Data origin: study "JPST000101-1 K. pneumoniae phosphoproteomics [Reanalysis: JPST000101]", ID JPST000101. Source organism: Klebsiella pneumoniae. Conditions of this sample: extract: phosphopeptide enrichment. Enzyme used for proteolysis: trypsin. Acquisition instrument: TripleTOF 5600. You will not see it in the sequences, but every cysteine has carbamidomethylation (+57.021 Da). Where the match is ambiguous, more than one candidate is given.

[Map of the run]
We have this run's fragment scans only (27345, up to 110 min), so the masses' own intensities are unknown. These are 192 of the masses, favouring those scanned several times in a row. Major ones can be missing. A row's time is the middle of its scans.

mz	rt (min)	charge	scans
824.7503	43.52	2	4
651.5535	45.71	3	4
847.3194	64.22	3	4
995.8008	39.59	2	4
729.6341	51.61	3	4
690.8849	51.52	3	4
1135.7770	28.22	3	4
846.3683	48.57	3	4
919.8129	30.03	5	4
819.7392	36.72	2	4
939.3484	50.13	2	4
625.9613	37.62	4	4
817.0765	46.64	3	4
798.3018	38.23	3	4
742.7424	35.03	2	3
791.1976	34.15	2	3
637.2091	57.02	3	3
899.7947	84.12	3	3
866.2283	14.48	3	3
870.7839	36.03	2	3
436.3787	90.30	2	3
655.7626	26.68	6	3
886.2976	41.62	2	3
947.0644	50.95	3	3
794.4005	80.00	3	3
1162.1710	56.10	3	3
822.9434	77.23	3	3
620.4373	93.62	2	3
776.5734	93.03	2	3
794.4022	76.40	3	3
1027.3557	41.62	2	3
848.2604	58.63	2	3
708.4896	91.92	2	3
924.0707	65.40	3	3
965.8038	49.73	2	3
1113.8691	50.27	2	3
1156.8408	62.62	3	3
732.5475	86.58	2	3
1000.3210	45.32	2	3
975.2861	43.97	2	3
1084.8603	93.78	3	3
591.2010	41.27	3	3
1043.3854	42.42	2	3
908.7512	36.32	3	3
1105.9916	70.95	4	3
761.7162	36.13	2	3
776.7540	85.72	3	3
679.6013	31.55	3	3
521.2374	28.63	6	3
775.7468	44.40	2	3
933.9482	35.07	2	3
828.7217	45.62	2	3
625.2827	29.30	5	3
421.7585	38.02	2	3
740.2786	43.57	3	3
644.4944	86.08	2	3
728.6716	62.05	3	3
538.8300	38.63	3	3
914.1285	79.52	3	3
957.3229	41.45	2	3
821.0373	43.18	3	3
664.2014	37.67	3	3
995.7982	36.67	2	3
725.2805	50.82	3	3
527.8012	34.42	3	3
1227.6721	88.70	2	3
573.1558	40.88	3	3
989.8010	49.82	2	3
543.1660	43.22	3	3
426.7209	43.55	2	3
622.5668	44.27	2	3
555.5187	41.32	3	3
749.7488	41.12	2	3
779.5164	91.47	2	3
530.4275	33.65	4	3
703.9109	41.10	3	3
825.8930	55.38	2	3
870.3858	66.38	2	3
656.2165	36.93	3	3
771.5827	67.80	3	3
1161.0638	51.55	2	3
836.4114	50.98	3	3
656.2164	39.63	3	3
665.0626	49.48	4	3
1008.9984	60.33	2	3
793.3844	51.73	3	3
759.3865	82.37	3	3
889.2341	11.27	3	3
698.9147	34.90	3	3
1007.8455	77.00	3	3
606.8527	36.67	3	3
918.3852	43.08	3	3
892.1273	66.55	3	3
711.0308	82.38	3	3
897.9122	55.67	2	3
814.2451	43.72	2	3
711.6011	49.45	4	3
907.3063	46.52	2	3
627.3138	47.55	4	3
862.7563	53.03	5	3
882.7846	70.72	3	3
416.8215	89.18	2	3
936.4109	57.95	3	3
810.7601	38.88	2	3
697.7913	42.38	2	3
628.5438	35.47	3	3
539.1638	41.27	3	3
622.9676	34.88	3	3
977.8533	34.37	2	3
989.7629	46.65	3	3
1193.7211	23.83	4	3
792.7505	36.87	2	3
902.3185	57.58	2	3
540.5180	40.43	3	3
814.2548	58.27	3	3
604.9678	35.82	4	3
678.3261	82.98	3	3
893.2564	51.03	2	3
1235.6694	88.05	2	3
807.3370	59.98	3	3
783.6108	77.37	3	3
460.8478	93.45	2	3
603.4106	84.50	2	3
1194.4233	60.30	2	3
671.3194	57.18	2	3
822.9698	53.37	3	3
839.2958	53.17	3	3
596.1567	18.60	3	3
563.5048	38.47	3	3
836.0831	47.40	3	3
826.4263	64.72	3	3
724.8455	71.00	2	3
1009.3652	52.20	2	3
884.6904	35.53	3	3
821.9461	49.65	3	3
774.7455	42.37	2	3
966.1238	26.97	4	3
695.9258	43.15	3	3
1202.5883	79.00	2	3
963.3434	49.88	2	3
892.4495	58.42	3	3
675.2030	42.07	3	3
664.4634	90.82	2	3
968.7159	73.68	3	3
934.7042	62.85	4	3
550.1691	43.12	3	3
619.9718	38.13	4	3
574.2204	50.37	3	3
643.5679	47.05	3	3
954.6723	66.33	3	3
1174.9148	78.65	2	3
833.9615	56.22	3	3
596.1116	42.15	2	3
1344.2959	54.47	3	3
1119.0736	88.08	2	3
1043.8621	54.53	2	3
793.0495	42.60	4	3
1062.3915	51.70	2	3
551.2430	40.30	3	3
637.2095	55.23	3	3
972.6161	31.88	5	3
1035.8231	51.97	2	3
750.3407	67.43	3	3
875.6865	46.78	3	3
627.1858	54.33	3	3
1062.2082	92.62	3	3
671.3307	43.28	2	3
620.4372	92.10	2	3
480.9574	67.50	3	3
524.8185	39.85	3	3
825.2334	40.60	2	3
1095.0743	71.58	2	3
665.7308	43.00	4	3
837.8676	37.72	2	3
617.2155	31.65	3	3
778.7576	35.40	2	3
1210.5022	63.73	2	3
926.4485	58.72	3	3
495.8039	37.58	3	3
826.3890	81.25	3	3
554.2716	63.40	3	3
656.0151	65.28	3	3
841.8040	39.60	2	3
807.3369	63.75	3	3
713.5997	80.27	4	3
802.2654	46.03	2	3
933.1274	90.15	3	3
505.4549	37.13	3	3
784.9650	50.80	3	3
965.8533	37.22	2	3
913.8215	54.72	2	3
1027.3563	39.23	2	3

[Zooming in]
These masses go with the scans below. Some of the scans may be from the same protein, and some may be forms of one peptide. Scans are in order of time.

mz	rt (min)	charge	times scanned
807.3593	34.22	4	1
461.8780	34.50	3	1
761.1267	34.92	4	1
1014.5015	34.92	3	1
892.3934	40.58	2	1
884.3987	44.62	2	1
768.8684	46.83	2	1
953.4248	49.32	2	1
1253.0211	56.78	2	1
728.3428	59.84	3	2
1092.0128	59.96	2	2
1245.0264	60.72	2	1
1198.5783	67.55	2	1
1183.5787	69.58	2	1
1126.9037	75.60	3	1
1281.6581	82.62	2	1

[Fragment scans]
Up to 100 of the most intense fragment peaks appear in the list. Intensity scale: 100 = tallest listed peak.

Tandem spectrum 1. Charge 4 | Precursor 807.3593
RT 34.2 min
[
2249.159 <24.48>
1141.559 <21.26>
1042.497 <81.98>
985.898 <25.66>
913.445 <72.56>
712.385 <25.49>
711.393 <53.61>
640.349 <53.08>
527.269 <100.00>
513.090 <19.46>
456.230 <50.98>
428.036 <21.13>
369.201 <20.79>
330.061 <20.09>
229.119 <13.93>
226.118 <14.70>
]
What it could be:
1. EALNTDSM(ox)HYHGSNQGNGGVVESDAIASHGR (prob. 90%)
Assignments: 229.12 [internal VE], 369.20 [y3], 456.23 [y4], 527.27 [y5], 640.35 [y6], 711.39 [y7], 913.45 [y9], 1042.50 [y10], 1141.56 [y11]

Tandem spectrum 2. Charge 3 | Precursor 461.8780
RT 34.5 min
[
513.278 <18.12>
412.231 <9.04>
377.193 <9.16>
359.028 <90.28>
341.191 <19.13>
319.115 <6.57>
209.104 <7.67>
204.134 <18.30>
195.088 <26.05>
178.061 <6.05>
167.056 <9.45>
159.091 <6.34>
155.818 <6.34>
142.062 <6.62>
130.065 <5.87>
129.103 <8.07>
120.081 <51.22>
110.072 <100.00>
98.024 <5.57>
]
What it could be:
1. NNGHWDFTAHGK (prob. 90%)
Assignments: 110.07 [immonium H], 120.08 [immonium F], 129.10 [y1-H2O], 159.09 [immonium W], 195.09 [internal GH], 204.13 [y2], 209.10 [internal AH], 341.19 [y3], 412.23 [y4], 513.28 [y5]

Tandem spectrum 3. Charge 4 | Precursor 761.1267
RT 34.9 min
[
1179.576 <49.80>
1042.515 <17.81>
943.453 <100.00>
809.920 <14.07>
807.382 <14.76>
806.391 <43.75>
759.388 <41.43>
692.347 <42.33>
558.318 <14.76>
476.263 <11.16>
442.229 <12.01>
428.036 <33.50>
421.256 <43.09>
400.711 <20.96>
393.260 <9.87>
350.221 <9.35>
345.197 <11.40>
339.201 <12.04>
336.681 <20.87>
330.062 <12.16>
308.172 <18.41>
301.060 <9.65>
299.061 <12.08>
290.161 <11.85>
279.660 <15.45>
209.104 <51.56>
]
What it could be:
1. HAVIHNQTNGSTYTPLQHVHNGQGQFR (prob. 99%)
Assignments: 209.10 [b2], 279.66 [b5 2+], 290.16 [b3-H2O], 308.17 [b3], 336.68 [b6 2+], 339.20 [internal PLQ], 350.22 [internal VIH], 393.26 [a4], 400.71 [b7 2+], 421.26 [b4], 442.23 [b8-H2O 2+], 476.26 [internal PLQH], 558.32 [b5], 692.35 [y6], 759.39 [y13 2+], 806.39 [y7], 809.92 [y14 2+], 943.45 [y8], 1042.52 [y9], 1179.58 [y10]

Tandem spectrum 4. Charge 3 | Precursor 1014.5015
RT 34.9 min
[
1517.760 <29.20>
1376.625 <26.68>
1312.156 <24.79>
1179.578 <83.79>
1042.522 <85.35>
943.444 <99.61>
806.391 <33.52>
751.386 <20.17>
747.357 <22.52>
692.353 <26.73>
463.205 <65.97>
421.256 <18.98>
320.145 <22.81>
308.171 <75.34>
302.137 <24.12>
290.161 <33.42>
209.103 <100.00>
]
Same neutral mass as scan 3, in a different charge state and at about the same time. Recurring here: scan 3's b2, b3, b4, y6, y7, y8, y9 and y10.
What it could be:
1. HAVIHNQTNGSTYTPLQHVHNGQGQFR (prob. 90%)
Assignments: 209.10 [b2], 290.16 [b3-H2O], 308.17 [b3], 421.26 [b4], 692.35 [y6], 806.39 [y7], 943.44 [y8], 1042.52 [y9], 1179.58 [y10], 1517.76 [y13]

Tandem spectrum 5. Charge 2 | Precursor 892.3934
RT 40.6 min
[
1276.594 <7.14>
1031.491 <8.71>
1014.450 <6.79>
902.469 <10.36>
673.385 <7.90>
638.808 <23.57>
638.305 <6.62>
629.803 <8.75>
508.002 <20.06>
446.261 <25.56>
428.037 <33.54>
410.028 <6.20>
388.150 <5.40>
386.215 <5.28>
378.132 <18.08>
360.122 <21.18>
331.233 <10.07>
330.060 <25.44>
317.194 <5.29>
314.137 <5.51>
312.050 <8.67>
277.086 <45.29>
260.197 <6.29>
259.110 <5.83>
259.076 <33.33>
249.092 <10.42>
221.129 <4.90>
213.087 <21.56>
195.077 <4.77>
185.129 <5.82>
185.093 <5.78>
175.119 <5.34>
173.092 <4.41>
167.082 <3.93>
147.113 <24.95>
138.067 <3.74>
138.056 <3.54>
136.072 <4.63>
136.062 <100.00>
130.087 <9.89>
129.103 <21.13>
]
What it could be:
1. M(ox)ETFNNENDQVDALK (prob. 99%)
Assignments: 129.10 [y1-H2O], 130.09 [y1-NH3], 147.11 [y1], 213.09 [b2-CH4SO], 249.09 [a2], 259.08 [b2-H2O], 260.20 [y2], 277.09 [b2], 314.14 [b3-CH4SO], 331.23 [y3], 360.12 [b3-H2O], 378.13 [b3], 446.26 [y4], 673.39 [y6], 902.47 [y8], 1031.49 [y9]

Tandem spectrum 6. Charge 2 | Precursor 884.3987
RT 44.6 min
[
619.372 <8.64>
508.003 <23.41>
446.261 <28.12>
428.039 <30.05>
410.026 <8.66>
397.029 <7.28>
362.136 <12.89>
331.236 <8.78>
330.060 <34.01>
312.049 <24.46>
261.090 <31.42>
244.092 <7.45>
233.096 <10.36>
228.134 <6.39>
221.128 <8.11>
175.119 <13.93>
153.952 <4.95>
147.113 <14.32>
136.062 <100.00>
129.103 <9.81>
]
Against scan 5, this peptide measures about 15.99 Da lighter. Shared peaks include scan 5's y1, y3 and y4. Shifted by that mass: scan 5's b2 to 261.09, b3 to 362.14.
What it could be:
1. METFNNENDQVDALK (prob. 90%)
Assignments: 129.10 [y1-H2O], 147.11 [y1], 233.10 [a2], 261.09 [b2], 331.24 [y3], 362.14 [b3], 446.26 [y4]

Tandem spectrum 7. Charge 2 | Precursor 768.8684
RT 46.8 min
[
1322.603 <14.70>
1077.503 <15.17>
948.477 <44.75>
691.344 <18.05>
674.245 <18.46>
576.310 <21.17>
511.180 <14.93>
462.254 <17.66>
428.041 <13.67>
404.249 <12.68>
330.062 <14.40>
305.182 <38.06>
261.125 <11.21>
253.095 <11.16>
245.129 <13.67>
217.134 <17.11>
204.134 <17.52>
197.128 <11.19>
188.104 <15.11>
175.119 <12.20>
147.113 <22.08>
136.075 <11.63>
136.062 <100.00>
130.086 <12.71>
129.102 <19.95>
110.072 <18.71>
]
What it could be:
1. NTPFESGIDSVGSAR (prob. 90%)
Assignments: 175.12 [y1], 188.10 [a2], 576.31 [y6], 691.34 [y7], 948.48 [y10], 1077.50 [y11]

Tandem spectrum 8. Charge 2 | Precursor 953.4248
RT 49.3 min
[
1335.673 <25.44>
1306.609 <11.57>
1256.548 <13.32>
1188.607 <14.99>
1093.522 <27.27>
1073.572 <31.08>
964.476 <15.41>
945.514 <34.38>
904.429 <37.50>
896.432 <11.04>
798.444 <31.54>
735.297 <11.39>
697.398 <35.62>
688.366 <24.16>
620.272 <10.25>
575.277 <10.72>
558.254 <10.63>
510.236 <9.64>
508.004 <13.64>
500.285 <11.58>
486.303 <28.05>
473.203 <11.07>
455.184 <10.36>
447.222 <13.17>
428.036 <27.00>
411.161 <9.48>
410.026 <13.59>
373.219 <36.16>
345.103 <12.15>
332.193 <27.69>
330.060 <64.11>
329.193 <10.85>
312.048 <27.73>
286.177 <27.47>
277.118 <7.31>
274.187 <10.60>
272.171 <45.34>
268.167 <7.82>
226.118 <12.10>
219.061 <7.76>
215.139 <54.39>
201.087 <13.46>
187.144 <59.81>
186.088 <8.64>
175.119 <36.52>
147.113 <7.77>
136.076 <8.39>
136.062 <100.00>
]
What it could be:
1. KDGGDFDQFTGAT(ph)ITPR (prob. 95%)
Assignments: 175.12 [y1], 226.12 [b2-H2O], 272.17 [y2], 345.10 [internal DGGD], 373.22 [y3], 455.18 [b5-H2O], 473.20 [b5], 486.30 [y4], 620.27 [b6], 697.40 [y7-H3PO4], 735.30 [b7], 798.44 [y8-H3PO4], 896.43 [y8], 904.43 [prec-H3PO4 2+], 945.51 [y9-H3PO4], 1073.57 [y10-H3PO4], 1188.61 [y11-H3PO4], 1335.67 [y12-H3PO4]
Likely interfering peptide: TLAEGQNVEFEIQDGQK (2+), giving 147.11 [y1], 215.14 [b2], 286.18 [b3], 332.19 [y3], 447.22 [y4], 575.28 [y5], 688.37 [y6], 964.48 [y8], 1093.52 [y9]

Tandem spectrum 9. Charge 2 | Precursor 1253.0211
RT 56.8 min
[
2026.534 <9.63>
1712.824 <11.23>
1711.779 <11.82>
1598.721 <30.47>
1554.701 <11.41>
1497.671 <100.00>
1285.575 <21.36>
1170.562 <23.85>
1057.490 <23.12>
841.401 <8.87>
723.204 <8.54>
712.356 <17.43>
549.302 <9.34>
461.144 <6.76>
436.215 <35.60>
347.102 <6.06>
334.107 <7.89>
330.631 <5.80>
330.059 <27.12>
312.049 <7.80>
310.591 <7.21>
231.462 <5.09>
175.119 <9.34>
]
What it could be:
1. DNCADM(ox)ALTPDDISEEYISSSR (prob. 99%)
Assignments: 175.12 [y1], 334.11 [internal ADM(ox)], 347.10 [internal CAD], 436.22 [y4], 461.14 [b4], 549.30 [y5], 712.36 [y6], 723.20 [b6], 841.40 [y7], 1057.49 [y9], 1170.56 [y10], 1285.58 [y11], 1497.67 [y13], 1598.72 [y14], 1711.78 [y15]

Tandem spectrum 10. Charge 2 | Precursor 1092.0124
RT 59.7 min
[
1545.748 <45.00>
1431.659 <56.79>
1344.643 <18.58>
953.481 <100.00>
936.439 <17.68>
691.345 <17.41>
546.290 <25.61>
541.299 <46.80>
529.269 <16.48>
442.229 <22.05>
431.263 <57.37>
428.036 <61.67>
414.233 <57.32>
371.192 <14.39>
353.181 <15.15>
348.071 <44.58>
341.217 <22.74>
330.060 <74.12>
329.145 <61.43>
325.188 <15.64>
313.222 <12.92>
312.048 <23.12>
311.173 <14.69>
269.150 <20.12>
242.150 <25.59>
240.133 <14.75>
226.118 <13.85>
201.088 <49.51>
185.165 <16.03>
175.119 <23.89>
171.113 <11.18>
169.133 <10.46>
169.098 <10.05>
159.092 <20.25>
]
What it could be:
1. AEAGIVISAS(ph)HNPFYDNGIK (prob. 85%)
2. something unlisted (prob. 15%)
Assignments: 171.11 [internal GI], 201.09 [b2], 242.15 [internal AGI], 329.15 [b4], 341.22 [internal AGIV], 371.19 [internal EAGI], 414.23 [y4-NH3], 431.26 [y4], 442.23 [b5], 529.27 [y5-NH3], 541.30 [b6], 546.29 [y5], 691.35 [y6-H2O], 936.44 [y8-NH3], 953.48 [y8], 1344.64 [y12-H3PO4], 1431.66 [y13-H3PO4]

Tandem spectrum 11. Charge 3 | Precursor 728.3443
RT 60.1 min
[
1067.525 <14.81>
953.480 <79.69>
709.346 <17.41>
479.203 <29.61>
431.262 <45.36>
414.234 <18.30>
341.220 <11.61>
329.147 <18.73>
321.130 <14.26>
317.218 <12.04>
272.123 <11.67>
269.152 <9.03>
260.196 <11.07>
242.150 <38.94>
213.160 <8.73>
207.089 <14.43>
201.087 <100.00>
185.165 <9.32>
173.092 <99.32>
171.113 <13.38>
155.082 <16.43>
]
What it could be:
1. AEAGIVIS(ph)ASHNPFYDNGIK (prob. 50%)
2. AEAGIVISAS(ph)HNPFYDNGIK (prob. 40%)
These differ only in where the modification sits.
Assignments, taking the likeliest candidate: 171.11 [internal GI], 173.09 [a2], 185.17 [internal IV-CO], 201.09 [b2], 213.16 [internal IV], 242.15 [internal AGI], 260.20 [y2], 272.12 [b3], 317.22 [y3], 329.15 [b4], 341.22 [internal AGIV], 414.23 [y4-NH3], 431.26 [y4], 709.35 [y6], 953.48 [y8], 1067.53 [y9]

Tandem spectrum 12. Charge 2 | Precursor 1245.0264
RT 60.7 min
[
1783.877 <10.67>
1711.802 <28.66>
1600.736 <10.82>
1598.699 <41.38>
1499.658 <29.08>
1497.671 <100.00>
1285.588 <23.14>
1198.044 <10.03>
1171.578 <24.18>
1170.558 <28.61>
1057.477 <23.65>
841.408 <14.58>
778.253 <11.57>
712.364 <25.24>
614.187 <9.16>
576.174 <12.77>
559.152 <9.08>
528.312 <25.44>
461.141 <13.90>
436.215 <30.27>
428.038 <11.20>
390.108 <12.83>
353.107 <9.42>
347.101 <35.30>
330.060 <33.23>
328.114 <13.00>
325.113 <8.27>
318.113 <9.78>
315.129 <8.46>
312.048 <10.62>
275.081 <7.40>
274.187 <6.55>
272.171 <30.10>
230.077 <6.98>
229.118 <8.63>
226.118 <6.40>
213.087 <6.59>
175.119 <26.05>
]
Relative to scan 9, the neutral mass is about 15.99 Da lighter. Recurring here: that scan's y6, y7, y9, y10, y11, y13, y14 and y15.
What it could be:
1. DNCADMALTPDDISEEYISSSR (prob. 99%)
Assignments: 175.12 [y1], 213.09 [internal PD], 229.12 [internal DI], 230.08 [b2], 275.08 [internal NC], 318.11 [internal ADM], 328.11 [internal PDD], 347.10 [internal CAD], 390.11 [b3], 436.22 [y4], 461.14 [b4], 559.15 [b5-NH3], 576.17 [b5], 712.36 [y6], 778.25 [b7], 841.41 [y7], 1057.48 [y9], 1170.56 [y10], 1285.59 [y11], 1497.67 [y13], 1598.70 [y14], 1711.80 [y15]

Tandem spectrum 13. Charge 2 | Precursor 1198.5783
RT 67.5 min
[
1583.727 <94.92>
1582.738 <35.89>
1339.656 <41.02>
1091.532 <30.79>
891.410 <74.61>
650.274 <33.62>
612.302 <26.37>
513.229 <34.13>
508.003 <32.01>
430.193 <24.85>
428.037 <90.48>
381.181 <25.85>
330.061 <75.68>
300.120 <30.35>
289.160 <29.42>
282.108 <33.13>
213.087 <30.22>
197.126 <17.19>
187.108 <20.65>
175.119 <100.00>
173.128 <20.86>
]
What it could be:
1. SIPDSVNVNEFTTVQIWCER at M+2 (prob. 85%)
2. something unlisted (prob. 15%)
Assignments: 173.13 [a2], 175.12 [y1], 282.11 [internal PDS-H2O], 300.12 [internal PDS], 513.23 [internal PDSVN], 612.30 [internal PDSVNV], 650.27 [y4], 891.41 [y6], 1091.53 [y8], 1339.66 [y10], 1582.74 [y12]

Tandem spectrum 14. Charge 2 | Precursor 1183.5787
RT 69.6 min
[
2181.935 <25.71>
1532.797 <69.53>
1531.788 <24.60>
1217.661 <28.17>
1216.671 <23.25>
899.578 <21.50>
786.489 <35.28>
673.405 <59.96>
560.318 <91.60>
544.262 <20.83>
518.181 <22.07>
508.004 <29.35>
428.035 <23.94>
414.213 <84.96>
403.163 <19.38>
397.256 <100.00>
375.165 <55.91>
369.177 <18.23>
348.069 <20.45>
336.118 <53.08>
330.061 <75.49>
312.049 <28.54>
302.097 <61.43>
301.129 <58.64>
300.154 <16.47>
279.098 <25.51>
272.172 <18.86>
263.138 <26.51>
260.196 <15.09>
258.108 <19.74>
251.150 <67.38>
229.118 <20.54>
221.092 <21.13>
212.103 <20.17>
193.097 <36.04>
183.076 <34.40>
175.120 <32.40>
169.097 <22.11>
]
What it could be:
1. EAGYDGELSDLSDDILIYHLK (prob. 90%)
Assignments: 183.08 [b2-H2O], 258.11 [b3], 260.20 [y2], 300.15 [internal GEL], 302.10 [internal DGE], 336.12 [internal GYD], 397.26 [y3], 403.16 [b4-H2O], 414.21 [internal IYH], 518.18 [b5-H2O], 560.32 [y4], 673.41 [y5], 786.49 [y6], 899.58 [y7], 1216.67 [y10], 1531.79 [y13]

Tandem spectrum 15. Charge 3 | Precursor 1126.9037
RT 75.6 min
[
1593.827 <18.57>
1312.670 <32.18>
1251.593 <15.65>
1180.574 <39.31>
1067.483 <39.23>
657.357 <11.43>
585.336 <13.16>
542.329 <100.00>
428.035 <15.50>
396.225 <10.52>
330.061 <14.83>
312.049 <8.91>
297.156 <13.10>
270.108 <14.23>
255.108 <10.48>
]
What it could be:
1. HPLAVSSMDELAN(deam)GTFLPAIGEIDQLDPQAVK at M+1 (prob. 55%)
2. something unlisted (prob. 45%)
Assignments: 297.16 [internal PQA], 396.23 [internal PQAV], 542.33 [y5], 657.36 [y6], 1067.48 [b10], 1180.57 [b11], 1251.59 [b12], 1312.67 [y12], 1593.83 [y15]

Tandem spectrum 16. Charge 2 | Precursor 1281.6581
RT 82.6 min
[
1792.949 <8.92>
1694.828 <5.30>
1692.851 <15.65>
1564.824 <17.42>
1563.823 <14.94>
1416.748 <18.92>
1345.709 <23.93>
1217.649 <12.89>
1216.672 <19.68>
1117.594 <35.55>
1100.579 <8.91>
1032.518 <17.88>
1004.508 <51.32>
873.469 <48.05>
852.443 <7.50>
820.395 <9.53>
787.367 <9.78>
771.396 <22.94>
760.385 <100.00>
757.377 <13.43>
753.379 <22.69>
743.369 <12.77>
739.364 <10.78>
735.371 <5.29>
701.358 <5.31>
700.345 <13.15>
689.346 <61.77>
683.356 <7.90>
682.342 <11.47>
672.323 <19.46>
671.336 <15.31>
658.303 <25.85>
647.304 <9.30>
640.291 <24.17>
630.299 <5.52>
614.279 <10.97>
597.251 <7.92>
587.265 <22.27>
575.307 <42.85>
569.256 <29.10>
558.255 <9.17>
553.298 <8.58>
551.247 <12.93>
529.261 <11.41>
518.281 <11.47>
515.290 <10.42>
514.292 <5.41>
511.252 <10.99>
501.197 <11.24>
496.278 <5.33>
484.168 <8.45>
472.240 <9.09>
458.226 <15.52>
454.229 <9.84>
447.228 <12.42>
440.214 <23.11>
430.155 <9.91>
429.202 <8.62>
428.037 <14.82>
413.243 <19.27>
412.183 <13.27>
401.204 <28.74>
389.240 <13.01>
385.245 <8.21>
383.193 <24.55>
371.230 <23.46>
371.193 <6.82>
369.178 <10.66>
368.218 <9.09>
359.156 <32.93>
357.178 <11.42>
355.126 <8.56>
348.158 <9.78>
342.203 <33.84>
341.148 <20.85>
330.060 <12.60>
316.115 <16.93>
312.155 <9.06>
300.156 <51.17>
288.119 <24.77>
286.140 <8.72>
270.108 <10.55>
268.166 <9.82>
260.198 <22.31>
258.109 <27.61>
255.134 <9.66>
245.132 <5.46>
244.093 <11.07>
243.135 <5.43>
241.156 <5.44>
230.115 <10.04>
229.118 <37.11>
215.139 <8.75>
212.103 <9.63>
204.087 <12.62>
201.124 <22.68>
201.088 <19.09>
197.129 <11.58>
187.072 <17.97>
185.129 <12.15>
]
What it could be:
1. LDIATGEAVEFAEVLMIANGEEIK (prob. 99%)
Assignments: 185.13 [internal IA], 187.07 [internal GE], 201.09 [internal EA], 201.12 [a2], 212.10 [internal ATG-H2O], 215.14 [internal EI-CO], 229.12 [b2], 230.12 [internal ATG], 243.14 [internal EI], 245.13 [internal LM], 258.11 [internal GEA], 260.20 [y2], 270.11 [internal TGE-H2O], 288.12 [internal TGE], 300.16 [internal DIA], 316.12 [internal GEE], 342.20 [b3], 348.16 [internal EFA], 357.18 [internal GEAV], 359.16 [internal ATGE], 371.23 [y3-H2O], 385.25 [a4], 389.24 [y3], 401.20 [internal DIAT], 413.24 [b4], 429.20 [internal EAVE], 430.16 [internal NGEE], 447.23 [internal AVEF], 496.28 [b5-H2O], 514.29 [b5], 518.28 [y4], 553.30 [b6-H2O], 575.31 [y5], 671.34 [y6-H2O], 672.32 [y6-NH3], 682.34 [b7-H2O], 689.35 [y6], 700.35 [b7], 743.37 [y7-NH3], 753.38 [b8-H2O], 760.39 [y7], 771.40 [b8], 852.44 [b9-H2O], 873.47 [y8], 1004.51 [y9], 1100.58 [y10-NH3], 1117.59 [y10], 1216.67 [y11], 1345.71 [y12], 1416.75 [y13], 1563.82 [y14], 1564.82 [y14 isotope], 1692.85 [y15]

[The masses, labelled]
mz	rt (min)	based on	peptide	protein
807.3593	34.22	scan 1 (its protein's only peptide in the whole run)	EALNTDSM(ox)HYHGSNQGNGGVVESDAIASHGR	glgB (rests on one peptide)
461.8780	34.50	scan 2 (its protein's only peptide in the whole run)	NNGHWDFTAHGK	Tellurium resistance protein TerD (A0A8B0SUU9) (rests on one peptide)
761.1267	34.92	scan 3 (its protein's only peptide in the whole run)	HAVIHNQTNGSTYTPLQHVHNGQGQFR	sucA (rests on one peptide)
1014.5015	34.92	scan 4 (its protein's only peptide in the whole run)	HAVIHNQTNGSTYTPLQHVHNGQGQFR	sucA (rests on one peptide)
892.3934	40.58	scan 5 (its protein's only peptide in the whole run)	M(ox)ETFNNENDQVDALK	Ancillary SecYEG translocon subunit (A0ABD7NLG4) (rests on one peptide)
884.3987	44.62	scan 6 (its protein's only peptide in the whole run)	METFNNENDQVDALK	Ancillary SecYEG translocon subunit (A0ABD7NLG4) (rests on one peptide)
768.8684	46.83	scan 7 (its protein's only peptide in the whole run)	NTPFESGIDSVGSAR	nuoA (rests on one peptide)
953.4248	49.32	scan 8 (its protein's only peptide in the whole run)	KDGGDFDQFTGAT(ph)ITPR	rsxG (rests on one peptide)
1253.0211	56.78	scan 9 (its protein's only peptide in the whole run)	DNCADM(ox)ALTPDDISEEYISSSR	5-keto-2-deoxygluconokinase (A0A332J2U2) (rests on one peptide)
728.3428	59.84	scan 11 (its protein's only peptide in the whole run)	AEAGIVIS(ph)ASHNPFYDNGIK (site uncertain)	glmM (rests on one peptide)
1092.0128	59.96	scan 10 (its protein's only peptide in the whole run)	AEAGIVISAS(ph)HNPFYDNGIK	glmM (rests on one peptide)
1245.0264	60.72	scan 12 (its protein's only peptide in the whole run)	DNCADMALTPDDISEEYISSSR	5-keto-2-deoxygluconokinase (A0A332J2U2) (rests on one peptide)
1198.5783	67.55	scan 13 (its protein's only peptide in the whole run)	SIPDSVNVNEFTTVQIWCER at M+2	DM13 domain-containing protein (A0A5C2FT53) (rests on one peptide)
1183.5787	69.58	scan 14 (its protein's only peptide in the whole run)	EAGYDGELSDLSDDILIYHLK	yihD (rests on one peptide)
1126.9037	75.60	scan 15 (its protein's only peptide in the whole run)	HPLAVSSMDELAN(deam)GTFLPAIGEIDQLDPQAVK at M+1 (uncertain)	sucA, if the peptide is right (rests on one peptide)
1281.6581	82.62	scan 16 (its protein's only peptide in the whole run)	LDIATGEAVEFAEVLMIANGEEIK	rplU (rests on one peptide)